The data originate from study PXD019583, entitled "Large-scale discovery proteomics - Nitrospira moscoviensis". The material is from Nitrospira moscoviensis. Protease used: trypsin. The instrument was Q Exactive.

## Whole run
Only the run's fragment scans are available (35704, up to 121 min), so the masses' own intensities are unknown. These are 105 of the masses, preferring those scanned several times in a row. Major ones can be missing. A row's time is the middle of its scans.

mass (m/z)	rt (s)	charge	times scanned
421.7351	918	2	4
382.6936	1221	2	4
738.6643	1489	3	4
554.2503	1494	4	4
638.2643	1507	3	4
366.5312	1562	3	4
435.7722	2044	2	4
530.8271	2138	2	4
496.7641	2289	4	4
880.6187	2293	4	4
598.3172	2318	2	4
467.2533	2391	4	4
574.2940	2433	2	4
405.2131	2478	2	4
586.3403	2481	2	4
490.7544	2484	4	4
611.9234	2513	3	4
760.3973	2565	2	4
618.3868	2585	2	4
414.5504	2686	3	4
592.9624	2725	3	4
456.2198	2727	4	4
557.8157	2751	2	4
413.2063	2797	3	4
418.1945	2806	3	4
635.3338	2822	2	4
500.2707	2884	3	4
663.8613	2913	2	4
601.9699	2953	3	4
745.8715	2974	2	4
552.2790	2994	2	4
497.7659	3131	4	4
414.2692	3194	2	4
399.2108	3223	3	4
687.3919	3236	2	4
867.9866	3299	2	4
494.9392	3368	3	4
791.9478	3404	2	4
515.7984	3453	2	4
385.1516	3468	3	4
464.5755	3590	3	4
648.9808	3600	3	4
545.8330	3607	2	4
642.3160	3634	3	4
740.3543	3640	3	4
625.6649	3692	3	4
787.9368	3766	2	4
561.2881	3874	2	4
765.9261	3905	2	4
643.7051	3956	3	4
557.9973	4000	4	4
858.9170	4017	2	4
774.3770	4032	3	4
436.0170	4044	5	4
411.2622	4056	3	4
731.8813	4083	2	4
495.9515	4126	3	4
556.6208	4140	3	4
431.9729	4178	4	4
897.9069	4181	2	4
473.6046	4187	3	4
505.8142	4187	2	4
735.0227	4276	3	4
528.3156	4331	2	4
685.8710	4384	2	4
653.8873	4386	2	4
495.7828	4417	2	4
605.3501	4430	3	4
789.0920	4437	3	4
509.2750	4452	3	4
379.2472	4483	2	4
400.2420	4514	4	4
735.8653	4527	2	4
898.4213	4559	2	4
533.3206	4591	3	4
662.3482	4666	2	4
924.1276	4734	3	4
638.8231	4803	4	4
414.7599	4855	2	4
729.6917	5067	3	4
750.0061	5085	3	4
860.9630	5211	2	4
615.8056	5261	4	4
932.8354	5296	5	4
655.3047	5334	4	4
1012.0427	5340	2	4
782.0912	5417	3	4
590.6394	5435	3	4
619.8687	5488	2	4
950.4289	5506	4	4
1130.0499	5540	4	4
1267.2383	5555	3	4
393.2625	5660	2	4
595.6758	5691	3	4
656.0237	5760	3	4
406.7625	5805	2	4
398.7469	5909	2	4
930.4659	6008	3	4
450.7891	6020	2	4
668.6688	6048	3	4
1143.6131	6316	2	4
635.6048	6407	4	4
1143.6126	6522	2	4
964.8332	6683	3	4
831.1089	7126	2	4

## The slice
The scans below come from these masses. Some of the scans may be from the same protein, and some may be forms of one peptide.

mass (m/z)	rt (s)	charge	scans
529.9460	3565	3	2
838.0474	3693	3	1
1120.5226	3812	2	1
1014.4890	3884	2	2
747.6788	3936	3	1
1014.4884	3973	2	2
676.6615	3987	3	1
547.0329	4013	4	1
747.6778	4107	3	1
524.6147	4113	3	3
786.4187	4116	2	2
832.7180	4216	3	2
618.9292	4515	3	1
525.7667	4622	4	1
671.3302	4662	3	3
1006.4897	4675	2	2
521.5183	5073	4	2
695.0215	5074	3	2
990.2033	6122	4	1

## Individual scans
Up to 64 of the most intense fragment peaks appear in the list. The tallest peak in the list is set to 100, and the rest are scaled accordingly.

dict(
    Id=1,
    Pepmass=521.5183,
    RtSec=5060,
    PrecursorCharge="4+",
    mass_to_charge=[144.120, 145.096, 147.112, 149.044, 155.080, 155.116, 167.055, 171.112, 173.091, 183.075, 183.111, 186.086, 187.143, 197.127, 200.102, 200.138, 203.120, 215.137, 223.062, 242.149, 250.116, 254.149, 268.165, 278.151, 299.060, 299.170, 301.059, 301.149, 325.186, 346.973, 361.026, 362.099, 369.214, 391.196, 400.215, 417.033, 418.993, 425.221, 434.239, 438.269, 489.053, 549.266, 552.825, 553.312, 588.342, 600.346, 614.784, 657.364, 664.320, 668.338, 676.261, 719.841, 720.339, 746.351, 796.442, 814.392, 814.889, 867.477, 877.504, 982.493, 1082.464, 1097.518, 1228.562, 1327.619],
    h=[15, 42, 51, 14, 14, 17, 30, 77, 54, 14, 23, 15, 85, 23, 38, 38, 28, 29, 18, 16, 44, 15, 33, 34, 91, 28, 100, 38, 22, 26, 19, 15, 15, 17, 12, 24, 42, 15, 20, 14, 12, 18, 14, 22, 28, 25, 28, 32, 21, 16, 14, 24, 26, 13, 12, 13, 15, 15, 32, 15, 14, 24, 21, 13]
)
Shortlist:
* GLATITAQVMDDAKDKFMK (99%)
From: Light-independent protochlorophyllide reductase subunit B-like C-terminal domain-containing protein (NITMOv2_0340, A0A0K2G743)
Ions assigned: 147.11 -> y1, 278.15 -> y2, 425.22 -> y3, 553.31 -> y4, 668.34 -> y5, 796.44 -> y6, 867.48 -> y7, 434.24 -> y7^2, 982.49 -> y8, 1097.52 -> y9, 549.27 -> y9^2, 1228.56 -> y10, 614.78 -> y10^2, 1327.62 -> y11, 664.32 -> y11^2, 814.39 -> y14^2, 171.11 -> b2, 242.15 -> b3, 719.84 -> y12-NH3^2, 325.19 -> b4-H2O, 438.27 -> b5-H2O, 299.17 -> internal AQV, 301.15 -> internal TAQ, 362.10 -> internal MDD, 391.20 -> internal DKF, 400.22 -> internal TAQV, 720.34 -> y12-NH3^2 13C, 814.89 -> y14^2 13C

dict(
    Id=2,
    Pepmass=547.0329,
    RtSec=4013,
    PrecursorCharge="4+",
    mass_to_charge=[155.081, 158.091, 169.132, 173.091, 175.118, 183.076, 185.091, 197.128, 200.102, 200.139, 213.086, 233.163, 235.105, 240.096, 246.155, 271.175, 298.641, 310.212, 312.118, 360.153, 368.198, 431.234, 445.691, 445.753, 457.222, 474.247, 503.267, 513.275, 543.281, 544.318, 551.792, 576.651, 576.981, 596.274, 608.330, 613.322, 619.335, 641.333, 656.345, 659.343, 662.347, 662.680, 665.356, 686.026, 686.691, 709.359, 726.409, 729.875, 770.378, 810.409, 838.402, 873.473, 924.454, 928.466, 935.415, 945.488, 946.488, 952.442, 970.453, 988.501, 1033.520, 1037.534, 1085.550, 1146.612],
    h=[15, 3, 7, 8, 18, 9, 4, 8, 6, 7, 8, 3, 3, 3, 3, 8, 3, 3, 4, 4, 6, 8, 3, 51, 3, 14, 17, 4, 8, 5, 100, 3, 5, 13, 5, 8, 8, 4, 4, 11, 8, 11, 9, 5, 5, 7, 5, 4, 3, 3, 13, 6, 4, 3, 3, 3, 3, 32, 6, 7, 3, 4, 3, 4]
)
Shortlist:
* EAEQRLENIPDFIRPMAR (99%)
From: Light-independent protochlorophyllide reductase subunit B-like C-terminal domain-containing protein (NITMOv2_0340, A0A0K2G743)
Ions assigned: 175.12 -> y1, 246.16 -> y2, 474.25 -> y4, 445.75 -> y7^2, 503.27 -> y8^2, 551.79 -> y9^2, 368.20 -> y9^3, 608.33 -> y10^2, 665.36 -> y11^2, 729.88 -> y12^2, 576.65 -> y14^3, 619.34 -> y15^3, 662.35 -> y16^3, 686.03 -> y17^3, 970.45 -> b8, 158.09 -> y1-NH3, 457.22 -> y4-NH3, 613.32 -> y5-NH3, 726.41 -> y6-NH3, 873.47 -> y7-NH3, 988.50 -> y8-NH3, 1085.55 -> y9-NH3, 543.28 -> y9-NH3^2, 656.35 -> y11-H2O^2, 183.08 -> b2-H2O, 312.12 -> b3-H2O, 596.27 -> b5-H2O, 298.64 -> b5-H2O^2, 709.36 -> b6-H2O, 838.40 -> b7-H2O, 952.44 -> b8-H2O, 173.09 -> a2, 185.09 -> internal PD-CO, 213.09 -> internal PD, 360.15 -> internal PDF, 513.28 -> internal RLEN, 576.98 -> y14^3 13C, 662.68 -> y16^3 13C

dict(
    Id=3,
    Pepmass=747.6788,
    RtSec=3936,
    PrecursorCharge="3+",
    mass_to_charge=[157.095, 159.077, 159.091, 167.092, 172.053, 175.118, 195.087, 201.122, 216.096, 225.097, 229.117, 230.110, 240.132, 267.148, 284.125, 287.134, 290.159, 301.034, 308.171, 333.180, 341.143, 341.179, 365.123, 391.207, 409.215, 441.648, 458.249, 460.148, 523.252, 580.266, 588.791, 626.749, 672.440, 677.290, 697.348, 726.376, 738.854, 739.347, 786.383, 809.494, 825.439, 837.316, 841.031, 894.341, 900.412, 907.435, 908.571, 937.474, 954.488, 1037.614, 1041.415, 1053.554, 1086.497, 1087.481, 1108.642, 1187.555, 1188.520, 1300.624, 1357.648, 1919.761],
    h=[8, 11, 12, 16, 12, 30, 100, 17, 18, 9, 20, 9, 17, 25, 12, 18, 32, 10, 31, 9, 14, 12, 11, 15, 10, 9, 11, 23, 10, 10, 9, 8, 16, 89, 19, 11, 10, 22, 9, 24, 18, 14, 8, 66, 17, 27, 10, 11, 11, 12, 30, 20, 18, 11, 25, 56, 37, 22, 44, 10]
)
Shortlist:
* VEKPGEGSLGVFFGC[+57.0215]PSC[+57.0215]N[+0.9840]AK (80%)
From: Light-independent protochlorophyllide reductase subunit B-like C-terminal domain-containing protein (NITMOv2_0340, A0A0K2G743), if the peptide is right
Ions assigned: 333.18 -> y3, 167.09 -> y3^2, 677.29 -> y6, 837.32 -> y7, 894.34 -> y8, 1041.42 -> y9, 229.12 -> b2, 697.35 -> b7, 954.49 -> b10, 1053.55 -> b11, 201.12 -> a2, 284.13 -> internal PGE, 341.14 -> internal PGEG, 460.15 -> internal PSC[+57.0215]N[+0.9840]

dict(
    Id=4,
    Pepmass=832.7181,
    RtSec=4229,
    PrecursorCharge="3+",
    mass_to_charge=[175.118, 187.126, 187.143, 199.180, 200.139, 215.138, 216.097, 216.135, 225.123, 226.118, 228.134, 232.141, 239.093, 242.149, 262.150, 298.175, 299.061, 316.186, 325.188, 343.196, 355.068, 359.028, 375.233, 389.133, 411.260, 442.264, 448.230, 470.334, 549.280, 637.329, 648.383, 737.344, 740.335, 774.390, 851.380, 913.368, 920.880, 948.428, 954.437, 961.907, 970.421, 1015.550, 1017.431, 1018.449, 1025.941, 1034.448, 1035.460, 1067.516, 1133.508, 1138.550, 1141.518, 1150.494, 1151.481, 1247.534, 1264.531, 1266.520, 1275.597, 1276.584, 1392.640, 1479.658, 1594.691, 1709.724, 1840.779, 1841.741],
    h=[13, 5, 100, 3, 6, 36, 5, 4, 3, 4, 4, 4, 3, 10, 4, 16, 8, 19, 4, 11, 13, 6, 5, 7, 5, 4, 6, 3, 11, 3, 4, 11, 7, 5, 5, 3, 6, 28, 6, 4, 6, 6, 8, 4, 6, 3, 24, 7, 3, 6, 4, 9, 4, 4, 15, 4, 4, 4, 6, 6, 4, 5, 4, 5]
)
Shortlist:
* TITLQVMDDSKNDSPNGMTWSR (99%)
From: Light-independent protochlorophyllide reductase subunit B-like C-terminal domain-containing protein (NITMOv2_0340, A0A0K2G743)
Ions assigned: 175.12 -> y1, 262.15 -> y2, 448.23 -> y3, 549.28 -> y4, 737.34 -> y6, 851.38 -> y7, 948.43 -> y8, 1035.46 -> y9, 1150.49 -> y10, 1264.53 -> y11, 1392.64 -> y12, 1479.66 -> y13, 740.34 -> y13^2, 1594.69 -> y14, 1709.72 -> y15, 1840.78 -> y16, 920.88 -> y16^2, 970.42 -> y17^2, 1034.45 -> y18^2, 1141.52 -> y20^2, 215.14 -> b2, 316.19 -> b3, 1018.45 -> y9-NH3, 1247.53 -> y11-NH3, 961.91 -> y17-NH3^2, 1025.94 -> y18-NH3^2, 298.18 -> b3-H2O, 411.26 -> b4-H2O, 187.14 -> a2, 200.14 -> internal QV-CO, 216.14 -> internal SK, 228.13 -> internal QV, 242.15 -> internal LQ, 325.19 -> internal TLQ-H2O, 343.20 -> internal TLQ, 442.26 -> internal TLQV

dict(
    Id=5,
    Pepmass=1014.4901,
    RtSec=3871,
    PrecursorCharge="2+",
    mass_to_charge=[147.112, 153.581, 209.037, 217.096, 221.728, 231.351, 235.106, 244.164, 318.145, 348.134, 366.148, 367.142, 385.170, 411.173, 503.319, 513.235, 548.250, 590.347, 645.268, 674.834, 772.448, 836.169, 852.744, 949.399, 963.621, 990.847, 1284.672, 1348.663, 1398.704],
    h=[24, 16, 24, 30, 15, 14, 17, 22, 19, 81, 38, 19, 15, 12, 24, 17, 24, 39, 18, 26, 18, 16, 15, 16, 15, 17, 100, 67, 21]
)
Shortlist:
* FSMVTNPGETQM[+15.9949]VSSLGVK (90%)
From: Light-independent protochlorophyllide reductase subunit B-like C-terminal domain-containing protein (NITMOv2_0340, A0A0K2G743)
Ions assigned: 147.11 -> y1, 503.32 -> y5, 590.35 -> y6, 1348.66 -> y13, 674.83 -> y13^2, 235.11 -> b2, 366.15 -> b3, 772.45 -> y8-CH4SO, 1284.67 -> y13-CH4SO, 217.10 -> b2-H2O, 348.13 -> b3-H2O, 548.25 -> b5-H2O, 318.15 -> internal SMV, 385.17 -> internal PGET

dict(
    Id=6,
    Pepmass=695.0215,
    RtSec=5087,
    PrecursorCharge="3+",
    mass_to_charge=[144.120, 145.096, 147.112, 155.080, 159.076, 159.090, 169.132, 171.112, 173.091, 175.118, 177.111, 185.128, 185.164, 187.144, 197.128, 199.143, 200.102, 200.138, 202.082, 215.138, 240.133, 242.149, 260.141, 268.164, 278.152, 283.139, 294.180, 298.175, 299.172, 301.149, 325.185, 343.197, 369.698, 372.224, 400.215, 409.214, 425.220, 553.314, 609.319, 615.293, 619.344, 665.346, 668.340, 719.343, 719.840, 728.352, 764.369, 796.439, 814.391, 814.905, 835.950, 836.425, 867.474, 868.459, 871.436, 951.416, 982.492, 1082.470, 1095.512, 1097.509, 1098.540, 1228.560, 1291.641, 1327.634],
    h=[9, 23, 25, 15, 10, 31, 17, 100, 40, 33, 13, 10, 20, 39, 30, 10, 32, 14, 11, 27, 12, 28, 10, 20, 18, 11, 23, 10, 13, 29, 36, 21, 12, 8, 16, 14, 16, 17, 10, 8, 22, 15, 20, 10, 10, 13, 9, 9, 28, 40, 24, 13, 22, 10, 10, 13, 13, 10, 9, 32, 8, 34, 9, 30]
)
The same neutral mass as scan 1, at another charge and at about the same time. The peaks in common include that scan's y4, y5, y6, y7, y8, y10, y11 and y14^2.
Shortlist:
* GLATITAQVMDDAKDKFMK (99%)
From: Light-independent protochlorophyllide reductase subunit B-like C-terminal domain-containing protein (NITMOv2_0340, A0A0K2G743)
Ions assigned: 147.11 -> y1, 278.15 -> y2, 425.22 -> y3, 553.31 -> y4, 668.34 -> y5, 796.44 -> y6, 867.47 -> y7, 982.49 -> y8, 1228.56 -> y10, 1327.63 -> y11, 728.35 -> y12^2, 814.39 -> y14^2, 171.11 -> b2, 242.15 -> b3, 343.20 -> b4, 260.14 -> y2-H2O, 719.34 -> y12-H2O^2, 719.84 -> y12-NH3^2, 325.19 -> b4-H2O, 283.14 -> internal TAQ-H2O, 299.17 -> internal AQV, 301.15 -> internal TAQ, 372.22 -> internal KDK, 400.22 -> internal TAQV

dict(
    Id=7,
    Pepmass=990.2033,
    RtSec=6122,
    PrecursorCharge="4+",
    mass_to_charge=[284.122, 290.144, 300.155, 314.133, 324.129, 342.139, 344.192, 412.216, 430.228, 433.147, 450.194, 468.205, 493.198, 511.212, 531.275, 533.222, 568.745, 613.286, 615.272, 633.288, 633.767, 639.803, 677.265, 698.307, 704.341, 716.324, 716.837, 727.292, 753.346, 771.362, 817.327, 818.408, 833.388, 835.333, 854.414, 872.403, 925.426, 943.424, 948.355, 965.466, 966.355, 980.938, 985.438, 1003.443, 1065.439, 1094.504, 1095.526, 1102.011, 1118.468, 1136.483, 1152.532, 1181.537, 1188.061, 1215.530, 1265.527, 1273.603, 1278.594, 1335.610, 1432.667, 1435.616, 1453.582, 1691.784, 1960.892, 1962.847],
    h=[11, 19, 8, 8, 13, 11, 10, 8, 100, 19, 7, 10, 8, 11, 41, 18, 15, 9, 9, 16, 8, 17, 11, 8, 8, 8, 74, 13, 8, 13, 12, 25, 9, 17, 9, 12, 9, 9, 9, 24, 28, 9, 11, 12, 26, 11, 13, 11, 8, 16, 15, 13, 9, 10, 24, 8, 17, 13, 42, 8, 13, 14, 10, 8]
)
Shortlist:
* TGGGC[+57.0215]PFSAMVAEM[+15.9949]GLATGGKPGN[+0.9840]GTTPGPSEFTWTPDAK as its M+1 isotope (90%)
From: Light-independent protochlorophyllide reductase subunit B-like C-terminal domain-containing protein (NITMOv2_0340, A0A0K2G743)
Ions assigned: 430.23 -> y4, 531.28 -> y5, 818.41 -> y7, 965.47 -> y8, 1094.50 -> y9, 1181.54 -> y10, 1278.59 -> y11, 639.80 -> y11^2, 1335.61 -> y12, 1432.67 -> y13, 716.84 -> y13^2, 1691.78 -> y16, 1960.89 -> y19, 980.94 -> y19^2, 1102.01 -> y22^2, 1152.53 -> y23^2, 1188.06 -> y24^2, 433.15 -> b5, 677.27 -> b7, 835.33 -> b9, 1065.44 -> b11, 1136.48 -> b12, 1265.53 -> b13, 412.22 -> y4-H2O, 817.33 -> b9-H2O, 948.36 -> b10-H2O, 1118.47 -> b12-H2O, 985.44 -> p-H2O^4, 284.12 -> internal PDA, 300.16 -> internal VAE, 314.13 -> internal PSE, 344.19 -> internal TGGK, 468.21 -> internal PGPSE, 615.27 -> internal PGPSEF

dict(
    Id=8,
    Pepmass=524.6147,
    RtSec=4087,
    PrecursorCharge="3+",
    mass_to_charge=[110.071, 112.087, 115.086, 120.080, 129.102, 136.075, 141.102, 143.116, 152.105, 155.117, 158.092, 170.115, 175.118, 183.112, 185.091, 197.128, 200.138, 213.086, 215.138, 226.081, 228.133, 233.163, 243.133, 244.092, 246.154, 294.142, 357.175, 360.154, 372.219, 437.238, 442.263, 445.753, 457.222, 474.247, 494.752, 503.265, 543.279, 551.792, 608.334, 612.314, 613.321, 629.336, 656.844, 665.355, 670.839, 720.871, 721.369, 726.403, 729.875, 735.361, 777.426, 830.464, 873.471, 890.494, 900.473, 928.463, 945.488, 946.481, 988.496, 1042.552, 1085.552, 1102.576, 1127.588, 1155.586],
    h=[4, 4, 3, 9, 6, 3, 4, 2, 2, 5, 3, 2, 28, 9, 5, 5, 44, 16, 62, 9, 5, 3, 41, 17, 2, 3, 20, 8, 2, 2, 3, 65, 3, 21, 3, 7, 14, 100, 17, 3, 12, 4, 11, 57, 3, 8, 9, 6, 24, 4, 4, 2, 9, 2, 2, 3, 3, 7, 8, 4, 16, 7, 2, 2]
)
Relative to scan 2, this peptide measures about 613.28 Da lighter. The peaks in common include that scan's y2, y4, y7^2, y8^2, y9^2, y10^2, y11^2 and y12^2. Shifted by that mass: scan 2's b8 to 357.18 (b3 here).
Shortlist:
* LENIPDFIRPMAR (99%)
From: Light-independent protochlorophyllide reductase subunit B-like C-terminal domain-containing protein (NITMOv2_0340, A0A0K2G743)
Ions assigned: 175.12 -> y1, 246.15 -> y2, 474.25 -> y4, 372.22 -> y6^2, 890.49 -> y7, 445.75 -> y7^2, 503.27 -> y8^2, 1102.58 -> y9, 551.79 -> y9^2, 608.33 -> y10^2, 665.36 -> y11^2, 729.88 -> y12^2, 243.13 -> b2, 357.18 -> b3, 158.09 -> y1-NH3, 457.22 -> y4-NH3, 613.32 -> y5-NH3, 726.40 -> y6-NH3, 873.47 -> y7-NH3, 437.24 -> y7-NH3^2, 988.50 -> y8-NH3, 494.75 -> y8-NH3^2, 1085.55 -> y9-NH3, 543.28 -> y9-NH3^2, 656.84 -> y11-NH3^2, 720.87 -> y12-H2O^2, 721.37 -> y12-NH3^2, 215.14 -> a2, 185.09 -> internal PD-CO, 200.14 -> internal NI-CO, 213.09 -> internal PD, 226.08 -> internal EN-H2O, 228.13 -> internal NI, 244.09 -> internal EN, 360.15 -> internal PDF, 629.34 -> internal PDFIR, 112.09 -> imm R-NH3, 120.08 -> imm F

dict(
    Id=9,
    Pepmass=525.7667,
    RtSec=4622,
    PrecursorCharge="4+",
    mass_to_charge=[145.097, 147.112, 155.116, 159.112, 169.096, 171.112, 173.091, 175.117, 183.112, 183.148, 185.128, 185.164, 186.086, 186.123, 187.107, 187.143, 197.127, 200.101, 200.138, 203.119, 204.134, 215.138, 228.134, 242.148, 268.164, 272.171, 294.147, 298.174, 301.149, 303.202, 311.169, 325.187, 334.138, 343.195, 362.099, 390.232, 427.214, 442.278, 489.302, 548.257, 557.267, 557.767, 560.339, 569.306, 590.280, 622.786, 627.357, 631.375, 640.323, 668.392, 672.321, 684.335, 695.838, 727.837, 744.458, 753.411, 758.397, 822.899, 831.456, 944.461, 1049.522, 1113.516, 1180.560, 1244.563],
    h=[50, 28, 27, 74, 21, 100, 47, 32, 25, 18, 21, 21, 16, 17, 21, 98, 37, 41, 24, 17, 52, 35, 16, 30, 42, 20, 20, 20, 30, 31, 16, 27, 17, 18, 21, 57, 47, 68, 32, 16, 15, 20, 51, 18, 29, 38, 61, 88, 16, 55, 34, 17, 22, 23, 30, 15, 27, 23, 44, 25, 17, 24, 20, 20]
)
Shortlist:
* GLATITAQVMDDAKDKFM[+15.9949]K as its M+1 isotope (99%)
From: Light-independent protochlorophyllide reductase subunit B-like C-terminal domain-containing protein (NITMOv2_0340, A0A0K2G743)
Ions assigned: 147.11 -> y1, 294.15 -> y2, 569.31 -> y4, 684.34 -> y5, 1113.52 -> y9, 557.27 -> y9^2, 1244.56 -> y10, 622.79 -> y10^2, 672.32 -> y11^2, 171.11 -> b2, 242.15 -> b3, 343.20 -> b4, 1049.52 -> y9-CH4SO, 548.26 -> y9-H2O^2, 1180.56 -> y10-CH4SO, 727.84 -> y12-NH3^2, 325.19 -> b4-H2O, 301.15 -> internal TAQ, 362.10 -> internal MDD, 557.77 -> y9^2 13C

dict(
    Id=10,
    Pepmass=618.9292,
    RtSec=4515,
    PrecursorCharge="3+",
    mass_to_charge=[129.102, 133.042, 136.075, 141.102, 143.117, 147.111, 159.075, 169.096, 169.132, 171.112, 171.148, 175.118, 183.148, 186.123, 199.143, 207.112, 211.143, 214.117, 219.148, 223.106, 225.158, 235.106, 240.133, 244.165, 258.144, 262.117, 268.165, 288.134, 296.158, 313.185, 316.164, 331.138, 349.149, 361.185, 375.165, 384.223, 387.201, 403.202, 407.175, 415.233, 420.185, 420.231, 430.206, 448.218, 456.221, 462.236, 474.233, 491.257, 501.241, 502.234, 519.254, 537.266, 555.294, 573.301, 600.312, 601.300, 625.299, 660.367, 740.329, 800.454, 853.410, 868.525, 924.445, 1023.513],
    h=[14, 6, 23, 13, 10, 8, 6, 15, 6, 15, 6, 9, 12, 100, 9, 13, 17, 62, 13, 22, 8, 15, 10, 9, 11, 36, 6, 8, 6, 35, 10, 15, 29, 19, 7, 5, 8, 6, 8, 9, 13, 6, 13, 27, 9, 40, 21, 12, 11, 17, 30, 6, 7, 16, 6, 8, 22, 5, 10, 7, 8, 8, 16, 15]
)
Shortlist:
* FVC[+57.0215]LNC[+57.0215]ETYMNFEK (60%)
From: Light-independent protochlorophyllide reductase subunit B-like C-terminal domain-containing protein (NITMOv2_0340, A0A0K2G743), if the peptide is right
Ions assigned: 147.11 -> y1, 537.27 -> y4, 407.18 -> b3, 129.10 -> y1-H2O, 258.14 -> y2-H2O, 519.25 -> y4-H2O, 219.15 -> a2, 133.04 -> imm C(cam), 136.08 -> imm Y

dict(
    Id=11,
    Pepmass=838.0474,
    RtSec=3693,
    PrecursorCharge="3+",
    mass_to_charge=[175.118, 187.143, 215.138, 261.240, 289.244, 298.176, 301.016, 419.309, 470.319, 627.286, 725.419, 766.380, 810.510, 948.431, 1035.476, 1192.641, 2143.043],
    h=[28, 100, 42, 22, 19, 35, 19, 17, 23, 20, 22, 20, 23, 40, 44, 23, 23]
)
Relative to scan 4, this peptide measures about 15.99 Da heavier. Recurring here: that scan's b2, y1, y8 and y9.
Shortlist:
* TITLQVM[+15.9949]DDSKNDSPNGMTWSR (60%)
From: Light-independent protochlorophyllide reductase subunit B-like C-terminal domain-containing protein (NITMOv2_0340, A0A0K2G743), if the peptide is right
Ions assigned: 175.12 -> y1, 948.43 -> y8, 1035.48 -> y9, 215.14 -> b2, 298.18 -> b3-H2O, 187.14 -> a2

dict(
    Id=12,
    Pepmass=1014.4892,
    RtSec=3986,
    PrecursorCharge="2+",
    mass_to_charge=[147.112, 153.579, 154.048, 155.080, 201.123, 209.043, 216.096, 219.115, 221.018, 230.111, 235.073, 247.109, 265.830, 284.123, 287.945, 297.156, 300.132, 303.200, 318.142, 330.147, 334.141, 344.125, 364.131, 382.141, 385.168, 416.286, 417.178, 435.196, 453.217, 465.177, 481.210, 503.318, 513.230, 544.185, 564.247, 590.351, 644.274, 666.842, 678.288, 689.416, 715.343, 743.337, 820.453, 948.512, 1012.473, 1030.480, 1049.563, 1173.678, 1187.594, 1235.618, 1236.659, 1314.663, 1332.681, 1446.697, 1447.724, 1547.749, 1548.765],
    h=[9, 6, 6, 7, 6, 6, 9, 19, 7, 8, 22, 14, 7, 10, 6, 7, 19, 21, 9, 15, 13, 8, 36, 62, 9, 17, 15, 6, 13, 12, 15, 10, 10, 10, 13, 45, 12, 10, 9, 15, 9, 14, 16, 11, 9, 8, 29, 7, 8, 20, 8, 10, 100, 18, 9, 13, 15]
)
Same precursor as scan 5, but 2 min later. A modification may sit on another residue here, which would move the fragments between the two sites. Recurring here: that scan's y1, y5 and y6.
Shortlist:
* FSM[+15.9949]VTNPGETQMVSSLGVK (99%)
From: Light-independent protochlorophyllide reductase subunit B-like C-terminal domain-containing protein (NITMOv2_0340, A0A0K2G743)
Ions assigned: 147.11 -> y1, 303.20 -> y3, 416.29 -> y4, 503.32 -> y5, 590.35 -> y6, 689.42 -> y7, 820.45 -> y8, 948.51 -> y9, 1049.56 -> y10, 1235.62 -> y12, 1332.68 -> y13, 666.84 -> y13^2, 1446.70 -> y14, 1547.75 -> y15, 382.14 -> b3, 481.21 -> b4, 1314.66 -> y13-H2O, 715.34 -> y14-NH3^2, 318.14 -> b3-CH4SO, 364.13 -> b3-H2O, 564.25 -> b5-H2O, 678.29 -> b6-H2O, 453.22 -> a4, 155.08 -> internal PG, 201.12 -> internal VT, 216.10 -> internal TN, 219.12 -> internal M[+15.9949]V-CO, 230.11 -> internal TQ, 235.07 -> internal SM[+15.9949], 247.11 -> internal M[+15.9949]V, 284.12 -> internal PGE, 334.14 -> internal SM[+15.9949]V, 385.17 -> internal PGET, 513.23 -> internal PGETQ, 1548.77 -> y15 13C

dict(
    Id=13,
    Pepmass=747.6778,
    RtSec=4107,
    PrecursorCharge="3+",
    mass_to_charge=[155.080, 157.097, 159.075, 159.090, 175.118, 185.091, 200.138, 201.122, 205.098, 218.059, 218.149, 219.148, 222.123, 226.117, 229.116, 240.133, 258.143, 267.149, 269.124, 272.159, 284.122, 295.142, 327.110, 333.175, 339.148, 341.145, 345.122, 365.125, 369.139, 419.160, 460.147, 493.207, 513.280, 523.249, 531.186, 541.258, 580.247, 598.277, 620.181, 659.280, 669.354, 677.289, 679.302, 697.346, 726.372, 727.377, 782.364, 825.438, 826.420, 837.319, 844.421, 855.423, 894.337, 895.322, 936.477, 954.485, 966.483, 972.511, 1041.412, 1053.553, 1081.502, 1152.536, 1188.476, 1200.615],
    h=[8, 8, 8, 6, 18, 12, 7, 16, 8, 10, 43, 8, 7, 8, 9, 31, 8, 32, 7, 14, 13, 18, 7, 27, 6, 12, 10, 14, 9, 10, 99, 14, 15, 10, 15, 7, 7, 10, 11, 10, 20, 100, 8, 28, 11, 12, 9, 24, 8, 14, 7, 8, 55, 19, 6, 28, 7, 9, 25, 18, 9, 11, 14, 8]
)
Shortlist:
* VEKPGEGSLGVFFGC[+57.0215]PSC[+57.0215]N[+0.9840]AK (99%)
From: Light-independent protochlorophyllide reductase subunit B-like C-terminal domain-containing protein (NITMOv2_0340, A0A0K2G743)
Ions assigned: 218.15 -> y2, 333.18 -> y3, 493.21 -> y4, 677.29 -> y6, 339.15 -> y6^2, 837.32 -> y7, 419.16 -> y7^2, 894.34 -> y8, 1041.41 -> y9, 1188.48 -> y10, 229.12 -> b2, 697.35 -> b7, 954.49 -> b10, 1053.55 -> b11, 1200.62 -> b12, 200.14 -> y2-H2O, 659.28 -> y6-H2O, 936.48 -> b10-H2O, 201.12 -> a2, 669.35 -> a7, 155.08 -> internal PG, 157.10 -> internal GV, 185.09 -> internal PS, 205.10 -> internal FG, 218.06 -> internal GC[+57.0215], 240.13 -> internal EK-H2O, 258.14 -> internal EK, 267.15 -> internal FF-CO, 284.12 -> internal PGE, 295.14 -> internal FF, 327.11 -> internal C[+57.0215]PS-H2O, 341.15 -> internal PGEG, 345.12 -> internal C[+57.0215]PS, 365.13 -> internal FGC[+57.0215], 460.15 -> internal PSC[+57.0215]N[+0.9840], 531.19 -> internal PSC[+57.0215]N[+0.9840]A, 541.26 -> internal PGEGSL

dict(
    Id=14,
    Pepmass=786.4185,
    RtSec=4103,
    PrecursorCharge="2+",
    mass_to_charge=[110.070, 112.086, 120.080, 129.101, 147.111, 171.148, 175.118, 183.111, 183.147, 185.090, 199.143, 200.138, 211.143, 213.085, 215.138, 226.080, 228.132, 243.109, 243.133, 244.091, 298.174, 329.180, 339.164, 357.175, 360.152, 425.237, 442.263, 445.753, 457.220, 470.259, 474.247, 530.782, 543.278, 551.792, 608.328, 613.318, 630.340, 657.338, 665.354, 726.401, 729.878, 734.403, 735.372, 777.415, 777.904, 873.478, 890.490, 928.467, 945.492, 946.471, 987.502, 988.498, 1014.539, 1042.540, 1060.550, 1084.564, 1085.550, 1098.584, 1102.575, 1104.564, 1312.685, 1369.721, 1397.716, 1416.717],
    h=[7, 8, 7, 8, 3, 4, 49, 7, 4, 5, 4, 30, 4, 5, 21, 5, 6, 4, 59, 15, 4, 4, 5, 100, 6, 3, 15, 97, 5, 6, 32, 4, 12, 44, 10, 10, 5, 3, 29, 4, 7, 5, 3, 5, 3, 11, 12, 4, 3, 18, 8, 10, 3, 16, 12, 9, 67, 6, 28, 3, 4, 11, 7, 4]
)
The same neutral mass as scan 8, in a different charge state and at about the same time. Recurring here: scan 8's y4, y7, y7^2, y9, y9^2, y10^2, y11^2 and y12^2.
Shortlist:
* LENIPDFIRPMAR (99%)
From: Light-independent protochlorophyllide reductase subunit B-like C-terminal domain-containing protein (NITMOv2_0340, A0A0K2G743)
Ions assigned: 175.12 -> y1, 474.25 -> y4, 630.34 -> y5, 890.49 -> y7, 445.75 -> y7^2, 1102.58 -> y9, 551.79 -> y9^2, 608.33 -> y10^2, 665.35 -> y11^2, 729.88 -> y12^2, 243.13 -> b2, 357.18 -> b3, 470.26 -> b4, 1098.58 -> b9, 1397.72 -> b12, 457.22 -> y4-NH3, 613.32 -> y5-NH3, 726.40 -> y6-NH3, 873.48 -> y7-NH3, 988.50 -> y8-NH3, 1084.56 -> y9-H2O, 1085.55 -> y9-NH3, 543.28 -> y9-NH3^2, 1312.69 -> y11-NH3, 339.16 -> b3-H2O, 215.14 -> a2, 329.18 -> a3, 442.26 -> a4, 1369.72 -> a12, 777.42 -> p-H2O^2, 777.90 -> p-NH3^2, 183.15 -> internal IP-CO, 185.09 -> internal PD-CO, 200.14 -> internal NI-CO, 211.14 -> internal IP, 213.09 -> internal PD, 226.08 -> internal EN-H2O, 228.13 -> internal NI, 244.09 -> internal EN, 360.15 -> internal PDF, 112.09 -> imm R-NH3, 120.08 -> imm F

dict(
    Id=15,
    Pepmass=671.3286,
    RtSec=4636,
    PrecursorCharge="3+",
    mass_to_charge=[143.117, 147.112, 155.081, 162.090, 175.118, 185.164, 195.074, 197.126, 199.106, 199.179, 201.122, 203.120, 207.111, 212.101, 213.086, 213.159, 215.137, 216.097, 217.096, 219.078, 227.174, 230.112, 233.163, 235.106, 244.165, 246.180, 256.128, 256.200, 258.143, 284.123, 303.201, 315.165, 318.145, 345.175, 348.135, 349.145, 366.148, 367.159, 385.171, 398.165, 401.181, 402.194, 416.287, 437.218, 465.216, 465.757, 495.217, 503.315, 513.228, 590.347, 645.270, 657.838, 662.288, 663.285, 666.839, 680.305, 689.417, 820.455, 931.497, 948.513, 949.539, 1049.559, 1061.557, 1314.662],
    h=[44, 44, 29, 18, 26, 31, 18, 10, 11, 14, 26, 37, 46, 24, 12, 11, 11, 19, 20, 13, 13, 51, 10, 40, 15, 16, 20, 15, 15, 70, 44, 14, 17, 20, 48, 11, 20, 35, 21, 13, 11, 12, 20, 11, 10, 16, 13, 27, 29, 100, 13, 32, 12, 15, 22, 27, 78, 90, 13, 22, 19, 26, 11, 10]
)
Relative to scan 12, this peptide measures about 16.00 Da lighter. Recurring here: that scan's y4, y5, y6, y7, y8, y9, y10 and y13^2. Shifted by that mass: that scan's b3 to 366.15, b4 to 465.22.
Shortlist:
* FSMVTNPGETQMVSSLGVK (99%)
From: Light-independent protochlorophyllide reductase subunit B-like C-terminal domain-containing protein (NITMOv2_0340, A0A0K2G743)
Ions assigned: 147.11 -> y1, 246.18 -> y2, 303.20 -> y3, 416.29 -> y4, 503.32 -> y5, 590.35 -> y6, 689.42 -> y7, 820.46 -> y8, 948.51 -> y9, 1049.56 -> y10, 666.84 -> y13^2, 235.11 -> b2, 366.15 -> b3, 465.22 -> b4, 680.31 -> b6, 931.50 -> y9-NH3, 465.76 -> y9-H2O^2, 1314.66 -> y13-H2O, 657.84 -> y13-H2O^2, 217.10 -> b2-H2O, 348.14 -> b3-H2O, 662.29 -> b6-H2O, 663.29 -> b6-NH3, 207.11 -> a2, 437.22 -> a4, 155.08 -> internal PG, 201.12 -> internal VT, 212.10 -> internal NP, 216.10 -> internal TN, 219.08 -> internal SM, 230.11 -> internal TQ, 258.14 -> internal SLG, 284.12 -> internal PGE, 315.17 -> internal VTN, 318.15 -> internal SMV, 345.18 -> internal SSLG, 385.17 -> internal PGET, 398.17 -> internal NPGE, 513.23 -> internal PGETQ

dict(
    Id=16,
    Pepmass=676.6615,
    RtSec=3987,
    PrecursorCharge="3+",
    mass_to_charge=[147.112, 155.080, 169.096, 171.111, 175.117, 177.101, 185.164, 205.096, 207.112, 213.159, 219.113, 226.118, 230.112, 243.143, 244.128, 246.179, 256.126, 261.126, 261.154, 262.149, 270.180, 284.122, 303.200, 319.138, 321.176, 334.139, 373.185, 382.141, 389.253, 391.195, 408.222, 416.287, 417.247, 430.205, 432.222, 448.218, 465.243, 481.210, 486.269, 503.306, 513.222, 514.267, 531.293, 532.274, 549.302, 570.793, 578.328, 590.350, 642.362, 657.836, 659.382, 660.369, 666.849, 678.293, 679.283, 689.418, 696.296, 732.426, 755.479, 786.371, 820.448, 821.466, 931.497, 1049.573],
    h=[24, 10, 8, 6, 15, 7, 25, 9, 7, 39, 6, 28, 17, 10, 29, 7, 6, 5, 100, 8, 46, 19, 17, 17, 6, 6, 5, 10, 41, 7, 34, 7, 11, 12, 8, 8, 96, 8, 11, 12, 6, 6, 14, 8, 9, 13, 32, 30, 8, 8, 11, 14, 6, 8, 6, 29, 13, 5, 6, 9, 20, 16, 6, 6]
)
The same neutral mass as scan 12, at another charge and at about the same time. The peaks in common include that scan's y1, y3, y4, y6, y7, y8, y10 and y13^2.
Shortlist:
* FSM[+15.9949]VTNPGETQMVSSLGVK (99%)
From: Light-independent protochlorophyllide reductase subunit B-like C-terminal domain-containing protein (NITMOv2_0340, A0A0K2G743)
Ions assigned: 147.11 -> y1, 246.18 -> y2, 303.20 -> y3, 416.29 -> y4, 590.35 -> y6, 689.42 -> y7, 820.45 -> y8, 1049.57 -> y10, 666.85 -> y13^2, 382.14 -> b3, 481.21 -> b4, 696.30 -> b6, 931.50 -> y9-NH3, 657.84 -> y13-H2O^2, 678.29 -> b6-H2O, 679.28 -> b6-NH3, 786.37 -> b8-CH4SO, 207.11 -> a2, 270.18 -> internal LGV, 284.12 -> internal PGE, 334.14 -> internal SM[+15.9949]V

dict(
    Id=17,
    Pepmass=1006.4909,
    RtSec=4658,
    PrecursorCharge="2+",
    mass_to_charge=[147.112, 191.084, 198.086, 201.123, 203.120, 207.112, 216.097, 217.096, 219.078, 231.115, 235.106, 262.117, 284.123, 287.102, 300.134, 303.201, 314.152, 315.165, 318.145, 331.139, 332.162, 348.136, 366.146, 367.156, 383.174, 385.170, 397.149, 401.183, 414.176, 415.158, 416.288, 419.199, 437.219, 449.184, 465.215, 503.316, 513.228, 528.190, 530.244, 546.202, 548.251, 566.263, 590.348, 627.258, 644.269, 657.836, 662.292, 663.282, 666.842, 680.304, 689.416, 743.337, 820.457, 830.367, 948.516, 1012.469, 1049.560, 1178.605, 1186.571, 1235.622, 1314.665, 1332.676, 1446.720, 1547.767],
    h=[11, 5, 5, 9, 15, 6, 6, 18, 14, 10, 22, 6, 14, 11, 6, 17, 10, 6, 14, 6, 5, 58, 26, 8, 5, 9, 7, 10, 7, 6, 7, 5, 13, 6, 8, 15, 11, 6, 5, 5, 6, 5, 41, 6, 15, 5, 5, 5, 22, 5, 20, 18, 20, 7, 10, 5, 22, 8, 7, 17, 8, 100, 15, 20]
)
The same neutral mass as scan 15, at another charge and at about the same time. Recurring here: scan 15's y4, y5, y6, y7, y8, y9, y10 and y13^2.
Shortlist:
* FSMVTNPGETQMVSSLGVK (99%)
From: Light-independent protochlorophyllide reductase subunit B-like C-terminal domain-containing protein (NITMOv2_0340, A0A0K2G743)
Ions assigned: 147.11 -> y1, 303.20 -> y3, 416.29 -> y4, 503.32 -> y5, 590.35 -> y6, 689.42 -> y7, 820.46 -> y8, 948.52 -> y9, 1049.56 -> y10, 1178.61 -> y11, 1235.62 -> y12, 1332.68 -> y13, 666.84 -> y13^2, 1446.72 -> y14, 1547.77 -> y15, 235.11 -> b2, 366.15 -> b3, 465.22 -> b4, 566.26 -> b5, 680.30 -> b6, 1314.67 -> y13-H2O, 657.84 -> y13-H2O^2, 217.10 -> b2-H2O, 348.14 -> b3-H2O, 548.25 -> b5-H2O, 662.29 -> b6-H2O, 663.28 -> b6-NH3, 207.11 -> a2, 437.22 -> a4, 191.08 -> internal SM-CO, 198.09 -> internal TN-H2O, 201.12 -> internal VT, 203.12 -> internal MV-CO, 216.10 -> internal TN, 219.08 -> internal SM, 231.12 -> internal MV, 284.12 -> internal PGE, 300.13 -> internal SMV-H2O, 314.15 -> internal MVT-H2O, 315.17 -> internal VTN, 318.15 -> internal SMV, 332.16 -> internal MVT, 385.17 -> internal PGET, 513.23 -> internal PGETQ, 644.27 -> internal PGETQM

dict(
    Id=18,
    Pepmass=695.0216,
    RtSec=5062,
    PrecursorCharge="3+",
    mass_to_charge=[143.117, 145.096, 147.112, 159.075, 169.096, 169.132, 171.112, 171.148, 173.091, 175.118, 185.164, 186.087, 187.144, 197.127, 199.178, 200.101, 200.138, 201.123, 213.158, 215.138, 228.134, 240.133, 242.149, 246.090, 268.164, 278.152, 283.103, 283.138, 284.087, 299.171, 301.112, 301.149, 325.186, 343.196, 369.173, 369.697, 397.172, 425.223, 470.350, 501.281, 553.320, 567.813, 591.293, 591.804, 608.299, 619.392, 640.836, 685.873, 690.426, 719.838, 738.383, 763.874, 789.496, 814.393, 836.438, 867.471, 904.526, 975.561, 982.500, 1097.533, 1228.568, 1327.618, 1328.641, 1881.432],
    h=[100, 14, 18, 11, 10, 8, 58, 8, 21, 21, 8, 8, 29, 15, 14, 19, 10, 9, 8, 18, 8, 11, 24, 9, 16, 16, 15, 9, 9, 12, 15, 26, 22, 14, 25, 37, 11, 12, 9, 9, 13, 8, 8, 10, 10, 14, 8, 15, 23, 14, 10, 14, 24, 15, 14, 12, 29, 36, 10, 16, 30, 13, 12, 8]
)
Same precursor as scan 6 and at about the same time. Shared peaks include scan 6's y2, y3, y4, y7, y8, y10, y11 and y14^2.
Shortlist:
* GLATITAQVMDDAKDKFMK (99%)
From: Light-independent protochlorophyllide reductase subunit B-like C-terminal domain-containing protein (NITMOv2_0340, A0A0K2G743)
Ions assigned: 147.11 -> y1, 278.15 -> y2, 425.22 -> y3, 553.32 -> y4, 867.47 -> y7, 982.50 -> y8, 1097.53 -> y9, 1228.57 -> y10, 1327.62 -> y11, 763.87 -> y13^2, 814.39 -> y14^2, 171.11 -> b2, 242.15 -> b3, 343.20 -> b4, 719.84 -> y12-NH3^2, 325.19 -> b4-H2O, 143.12 -> a2, 283.14 -> internal TAQ-H2O, 299.17 -> internal AQV, 301.15 -> internal TAQ

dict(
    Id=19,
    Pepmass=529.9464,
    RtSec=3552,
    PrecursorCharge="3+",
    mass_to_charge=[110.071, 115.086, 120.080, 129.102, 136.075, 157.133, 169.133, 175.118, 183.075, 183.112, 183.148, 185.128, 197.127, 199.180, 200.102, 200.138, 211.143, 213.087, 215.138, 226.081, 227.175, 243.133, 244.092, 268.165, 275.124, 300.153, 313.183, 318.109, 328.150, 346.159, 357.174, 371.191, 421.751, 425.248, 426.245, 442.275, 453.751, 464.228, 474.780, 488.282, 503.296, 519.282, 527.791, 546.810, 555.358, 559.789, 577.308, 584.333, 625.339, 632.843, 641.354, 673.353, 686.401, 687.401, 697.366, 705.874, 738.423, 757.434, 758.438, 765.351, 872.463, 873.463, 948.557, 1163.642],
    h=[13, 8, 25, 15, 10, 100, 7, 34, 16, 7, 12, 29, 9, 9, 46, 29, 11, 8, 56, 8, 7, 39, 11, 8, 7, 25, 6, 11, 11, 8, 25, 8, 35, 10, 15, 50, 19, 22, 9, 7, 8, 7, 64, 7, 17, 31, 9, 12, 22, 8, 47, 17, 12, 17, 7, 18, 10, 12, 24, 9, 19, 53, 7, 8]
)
Relative to scan 14, this peptide measures about 15.99 Da heavier. The peaks in common include scan 14's b2, b3 and y1. Shifted by that mass, divided by the ion's charge: that scan's y7^2 to 453.75, y9^2 to 559.79, y11^2 to 673.35.
Shortlist:
* LENIPDFIRPM[+15.9949]AR (90%)
From: Light-independent protochlorophyllide reductase subunit B-like C-terminal domain-containing protein (NITMOv2_0340, A0A0K2G743)
Ions assigned: 175.12 -> y1, 453.75 -> y7^2, 559.79 -> y9^2, 673.35 -> y11^2, 243.13 -> b2, 357.17 -> b3, 426.25 -> y4-CH4SO, 421.75 -> y7-CH4SO^2, 527.79 -> y9-CH4SO^2, 641.35 -> y11-CH4SO^2, 215.14 -> a2, 120.08 -> imm F
Looks chimeric with: AIDAMIPIGR (2+), giving 185.13 -> b2, 300.15 -> b3, 371.19 -> b4, 442.28 -> y4, 555.36 -> y5, 686.40 -> y6, 757.43 -> y7, 872.46 -> y8

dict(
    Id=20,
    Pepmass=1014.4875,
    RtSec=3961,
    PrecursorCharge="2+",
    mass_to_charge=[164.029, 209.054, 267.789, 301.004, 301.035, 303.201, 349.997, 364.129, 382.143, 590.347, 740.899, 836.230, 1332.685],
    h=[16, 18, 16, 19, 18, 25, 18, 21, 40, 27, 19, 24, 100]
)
Same neutral mass as scan 16, in a different charge state and at about the same time. Recurring here: scan 16's b3, y3 and y6.
Shortlist:
* FSM[+15.9949]VTNPGETQMVSSLGVK (60%)
From: Light-independent protochlorophyllide reductase subunit B-like C-terminal domain-containing protein (NITMOv2_0340, A0A0K2G743), if the peptide is right
Ions assigned: 303.20 -> y3, 590.35 -> y6, 1332.69 -> y13, 382.14 -> b3, 364.13 -> b3-H2O

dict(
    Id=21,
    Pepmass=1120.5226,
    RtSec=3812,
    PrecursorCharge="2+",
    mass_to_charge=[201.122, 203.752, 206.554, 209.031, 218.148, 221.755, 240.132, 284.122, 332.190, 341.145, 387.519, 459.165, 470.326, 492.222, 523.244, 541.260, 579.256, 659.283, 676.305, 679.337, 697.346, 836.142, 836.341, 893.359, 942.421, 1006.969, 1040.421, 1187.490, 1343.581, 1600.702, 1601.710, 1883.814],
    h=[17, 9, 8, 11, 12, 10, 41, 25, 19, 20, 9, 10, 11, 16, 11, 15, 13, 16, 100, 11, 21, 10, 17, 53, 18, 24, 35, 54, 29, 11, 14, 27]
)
Relative to scan 13, the neutral mass is about 0.98 Da lighter. Shared peaks include that scan's b7 and y2. Shifted by that mass: scan 13's y3 to 332.19, y4 to 492.22, y6 to 676.31, y7 to 836.34, y8 to 893.36.
Shortlist:
* VEKPGEGSLGVFFGC[+57.0215]PSC[+57.0215]NAK (99%)
From: Light-independent protochlorophyllide reductase subunit B-like C-terminal domain-containing protein (NITMOv2_0340, A0A0K2G743)
Ions assigned: 218.15 -> y2, 332.19 -> y3, 492.22 -> y4, 579.26 -> y5, 676.31 -> y6, 836.34 -> y7, 893.36 -> y8, 1040.42 -> y9, 1187.49 -> y10, 1343.58 -> y12, 1600.70 -> y15, 1883.81 -> y18, 942.42 -> y18^2, 697.35 -> b7, 659.28 -> y6-NH3, 679.34 -> b7-H2O, 201.12 -> a2, 284.12 -> internal PGE, 341.15 -> internal PGEG, 459.17 -> internal PSC[+57.0215]N, 541.26 -> internal PGEGSL, 1601.71 -> y15 13C

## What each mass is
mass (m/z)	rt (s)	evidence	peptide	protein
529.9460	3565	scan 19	LENIPDFIRPM[+15.9949]AR	Light-independent protochlorophyllide reductase subunit B-like C-terminal domain-containing protein (A0A0K2G743)
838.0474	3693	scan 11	TITLQVM[+15.9949]DDSKNDSPNGMTWSR (uncertain)	Light-independent protochlorophyllide reductase subunit B-like C-terminal domain-containing protein (A0A0K2G743), if the peptide is right
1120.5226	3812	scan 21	VEKPGEGSLGVFFGC[+57.0215]PSC[+57.0215]NAK	Light-independent protochlorophyllide reductase subunit B-like C-terminal domain-containing protein (A0A0K2G743)
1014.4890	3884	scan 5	FSMVTNPGETQM[+15.9949]VSSLGVK	Light-independent protochlorophyllide reductase subunit B-like C-terminal domain-containing protein (A0A0K2G743)
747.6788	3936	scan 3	VEKPGEGSLGVFFGC[+57.0215]PSC[+57.0215]N[+0.9840]AK (uncertain)	Light-independent protochlorophyllide reductase subunit B-like C-terminal domain-containing protein (A0A0K2G743), if the peptide is right
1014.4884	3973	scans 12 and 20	FSM[+15.9949]VTNPGETQMVSSLGVK	Light-independent protochlorophyllide reductase subunit B-like C-terminal domain-containing protein (A0A0K2G743)
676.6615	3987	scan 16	FSM[+15.9949]VTNPGETQMVSSLGVK	Light-independent protochlorophyllide reductase subunit B-like C-terminal domain-containing protein (A0A0K2G743)
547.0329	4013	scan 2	EAEQRLENIPDFIRPMAR	Light-independent protochlorophyllide reductase subunit B-like C-terminal domain-containing protein (A0A0K2G743)
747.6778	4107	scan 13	VEKPGEGSLGVFFGC[+57.0215]PSC[+57.0215]N[+0.9840]AK	Light-independent protochlorophyllide reductase subunit B-like C-terminal domain-containing protein (A0A0K2G743)
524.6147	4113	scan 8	LENIPDFIRPMAR	Light-independent protochlorophyllide reductase subunit B-like C-terminal domain-containing protein (A0A0K2G743)
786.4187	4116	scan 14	LENIPDFIRPMAR	Light-independent protochlorophyllide reductase subunit B-like C-terminal domain-containing protein (A0A0K2G743)
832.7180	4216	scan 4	TITLQVMDDSKNDSPNGMTWSR	Light-independent protochlorophyllide reductase subunit B-like C-terminal domain-containing protein (A0A0K2G743)
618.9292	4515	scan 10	FVC[+57.0215]LNC[+57.0215]ETYMNFEK (uncertain)	Light-independent protochlorophyllide reductase subunit B-like C-terminal domain-containing protein (A0A0K2G743), if the peptide is right
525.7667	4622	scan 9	GLATITAQVMDDAKDKFM[+15.9949]K as its M+1 isotope	Light-independent protochlorophyllide reductase subunit B-like C-terminal domain-containing protein (A0A0K2G743)
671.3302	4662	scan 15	FSMVTNPGETQMVSSLGVK	Light-independent protochlorophyllide reductase subunit B-like C-terminal domain-containing protein (A0A0K2G743)
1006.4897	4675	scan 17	FSMVTNPGETQMVSSLGVK	Light-independent protochlorophyllide reductase subunit B-like C-terminal domain-containing protein (A0A0K2G743)
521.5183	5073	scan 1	GLATITAQVMDDAKDKFMK	Light-independent protochlorophyllide reductase subunit B-like C-terminal domain-containing protein (A0A0K2G743)
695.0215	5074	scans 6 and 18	GLATITAQVMDDAKDKFMK	Light-independent protochlorophyllide reductase subunit B-like C-terminal domain-containing protein (A0A0K2G743)
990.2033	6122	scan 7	TGGGC[+57.0215]PFSAMVAEM[+15.9949]GLATGGKPGN[+0.9840]GTTPGPSEFTWTPDAK as its M+1 isotope	Light-independent protochlorophyllide reductase subunit B-like C-terminal domain-containing protein (A0A0K2G743)

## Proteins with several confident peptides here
- Scans 1, 2, 4, 5, 6, 7, 8, 9, 12, 13, 14, 15, 16, 17, 18, 19 and 21: 7 peptides of Light-independent protochlorophyllide reductase subunit B-like C-terminal domain-containing protein (NITMOv2_0340, A0A0K2G743). These scans cover residues 17-56, 112-151, 180-219 and 230-248 of its 250 residues. Scans 3, 10, 11 and 20 may belong here too.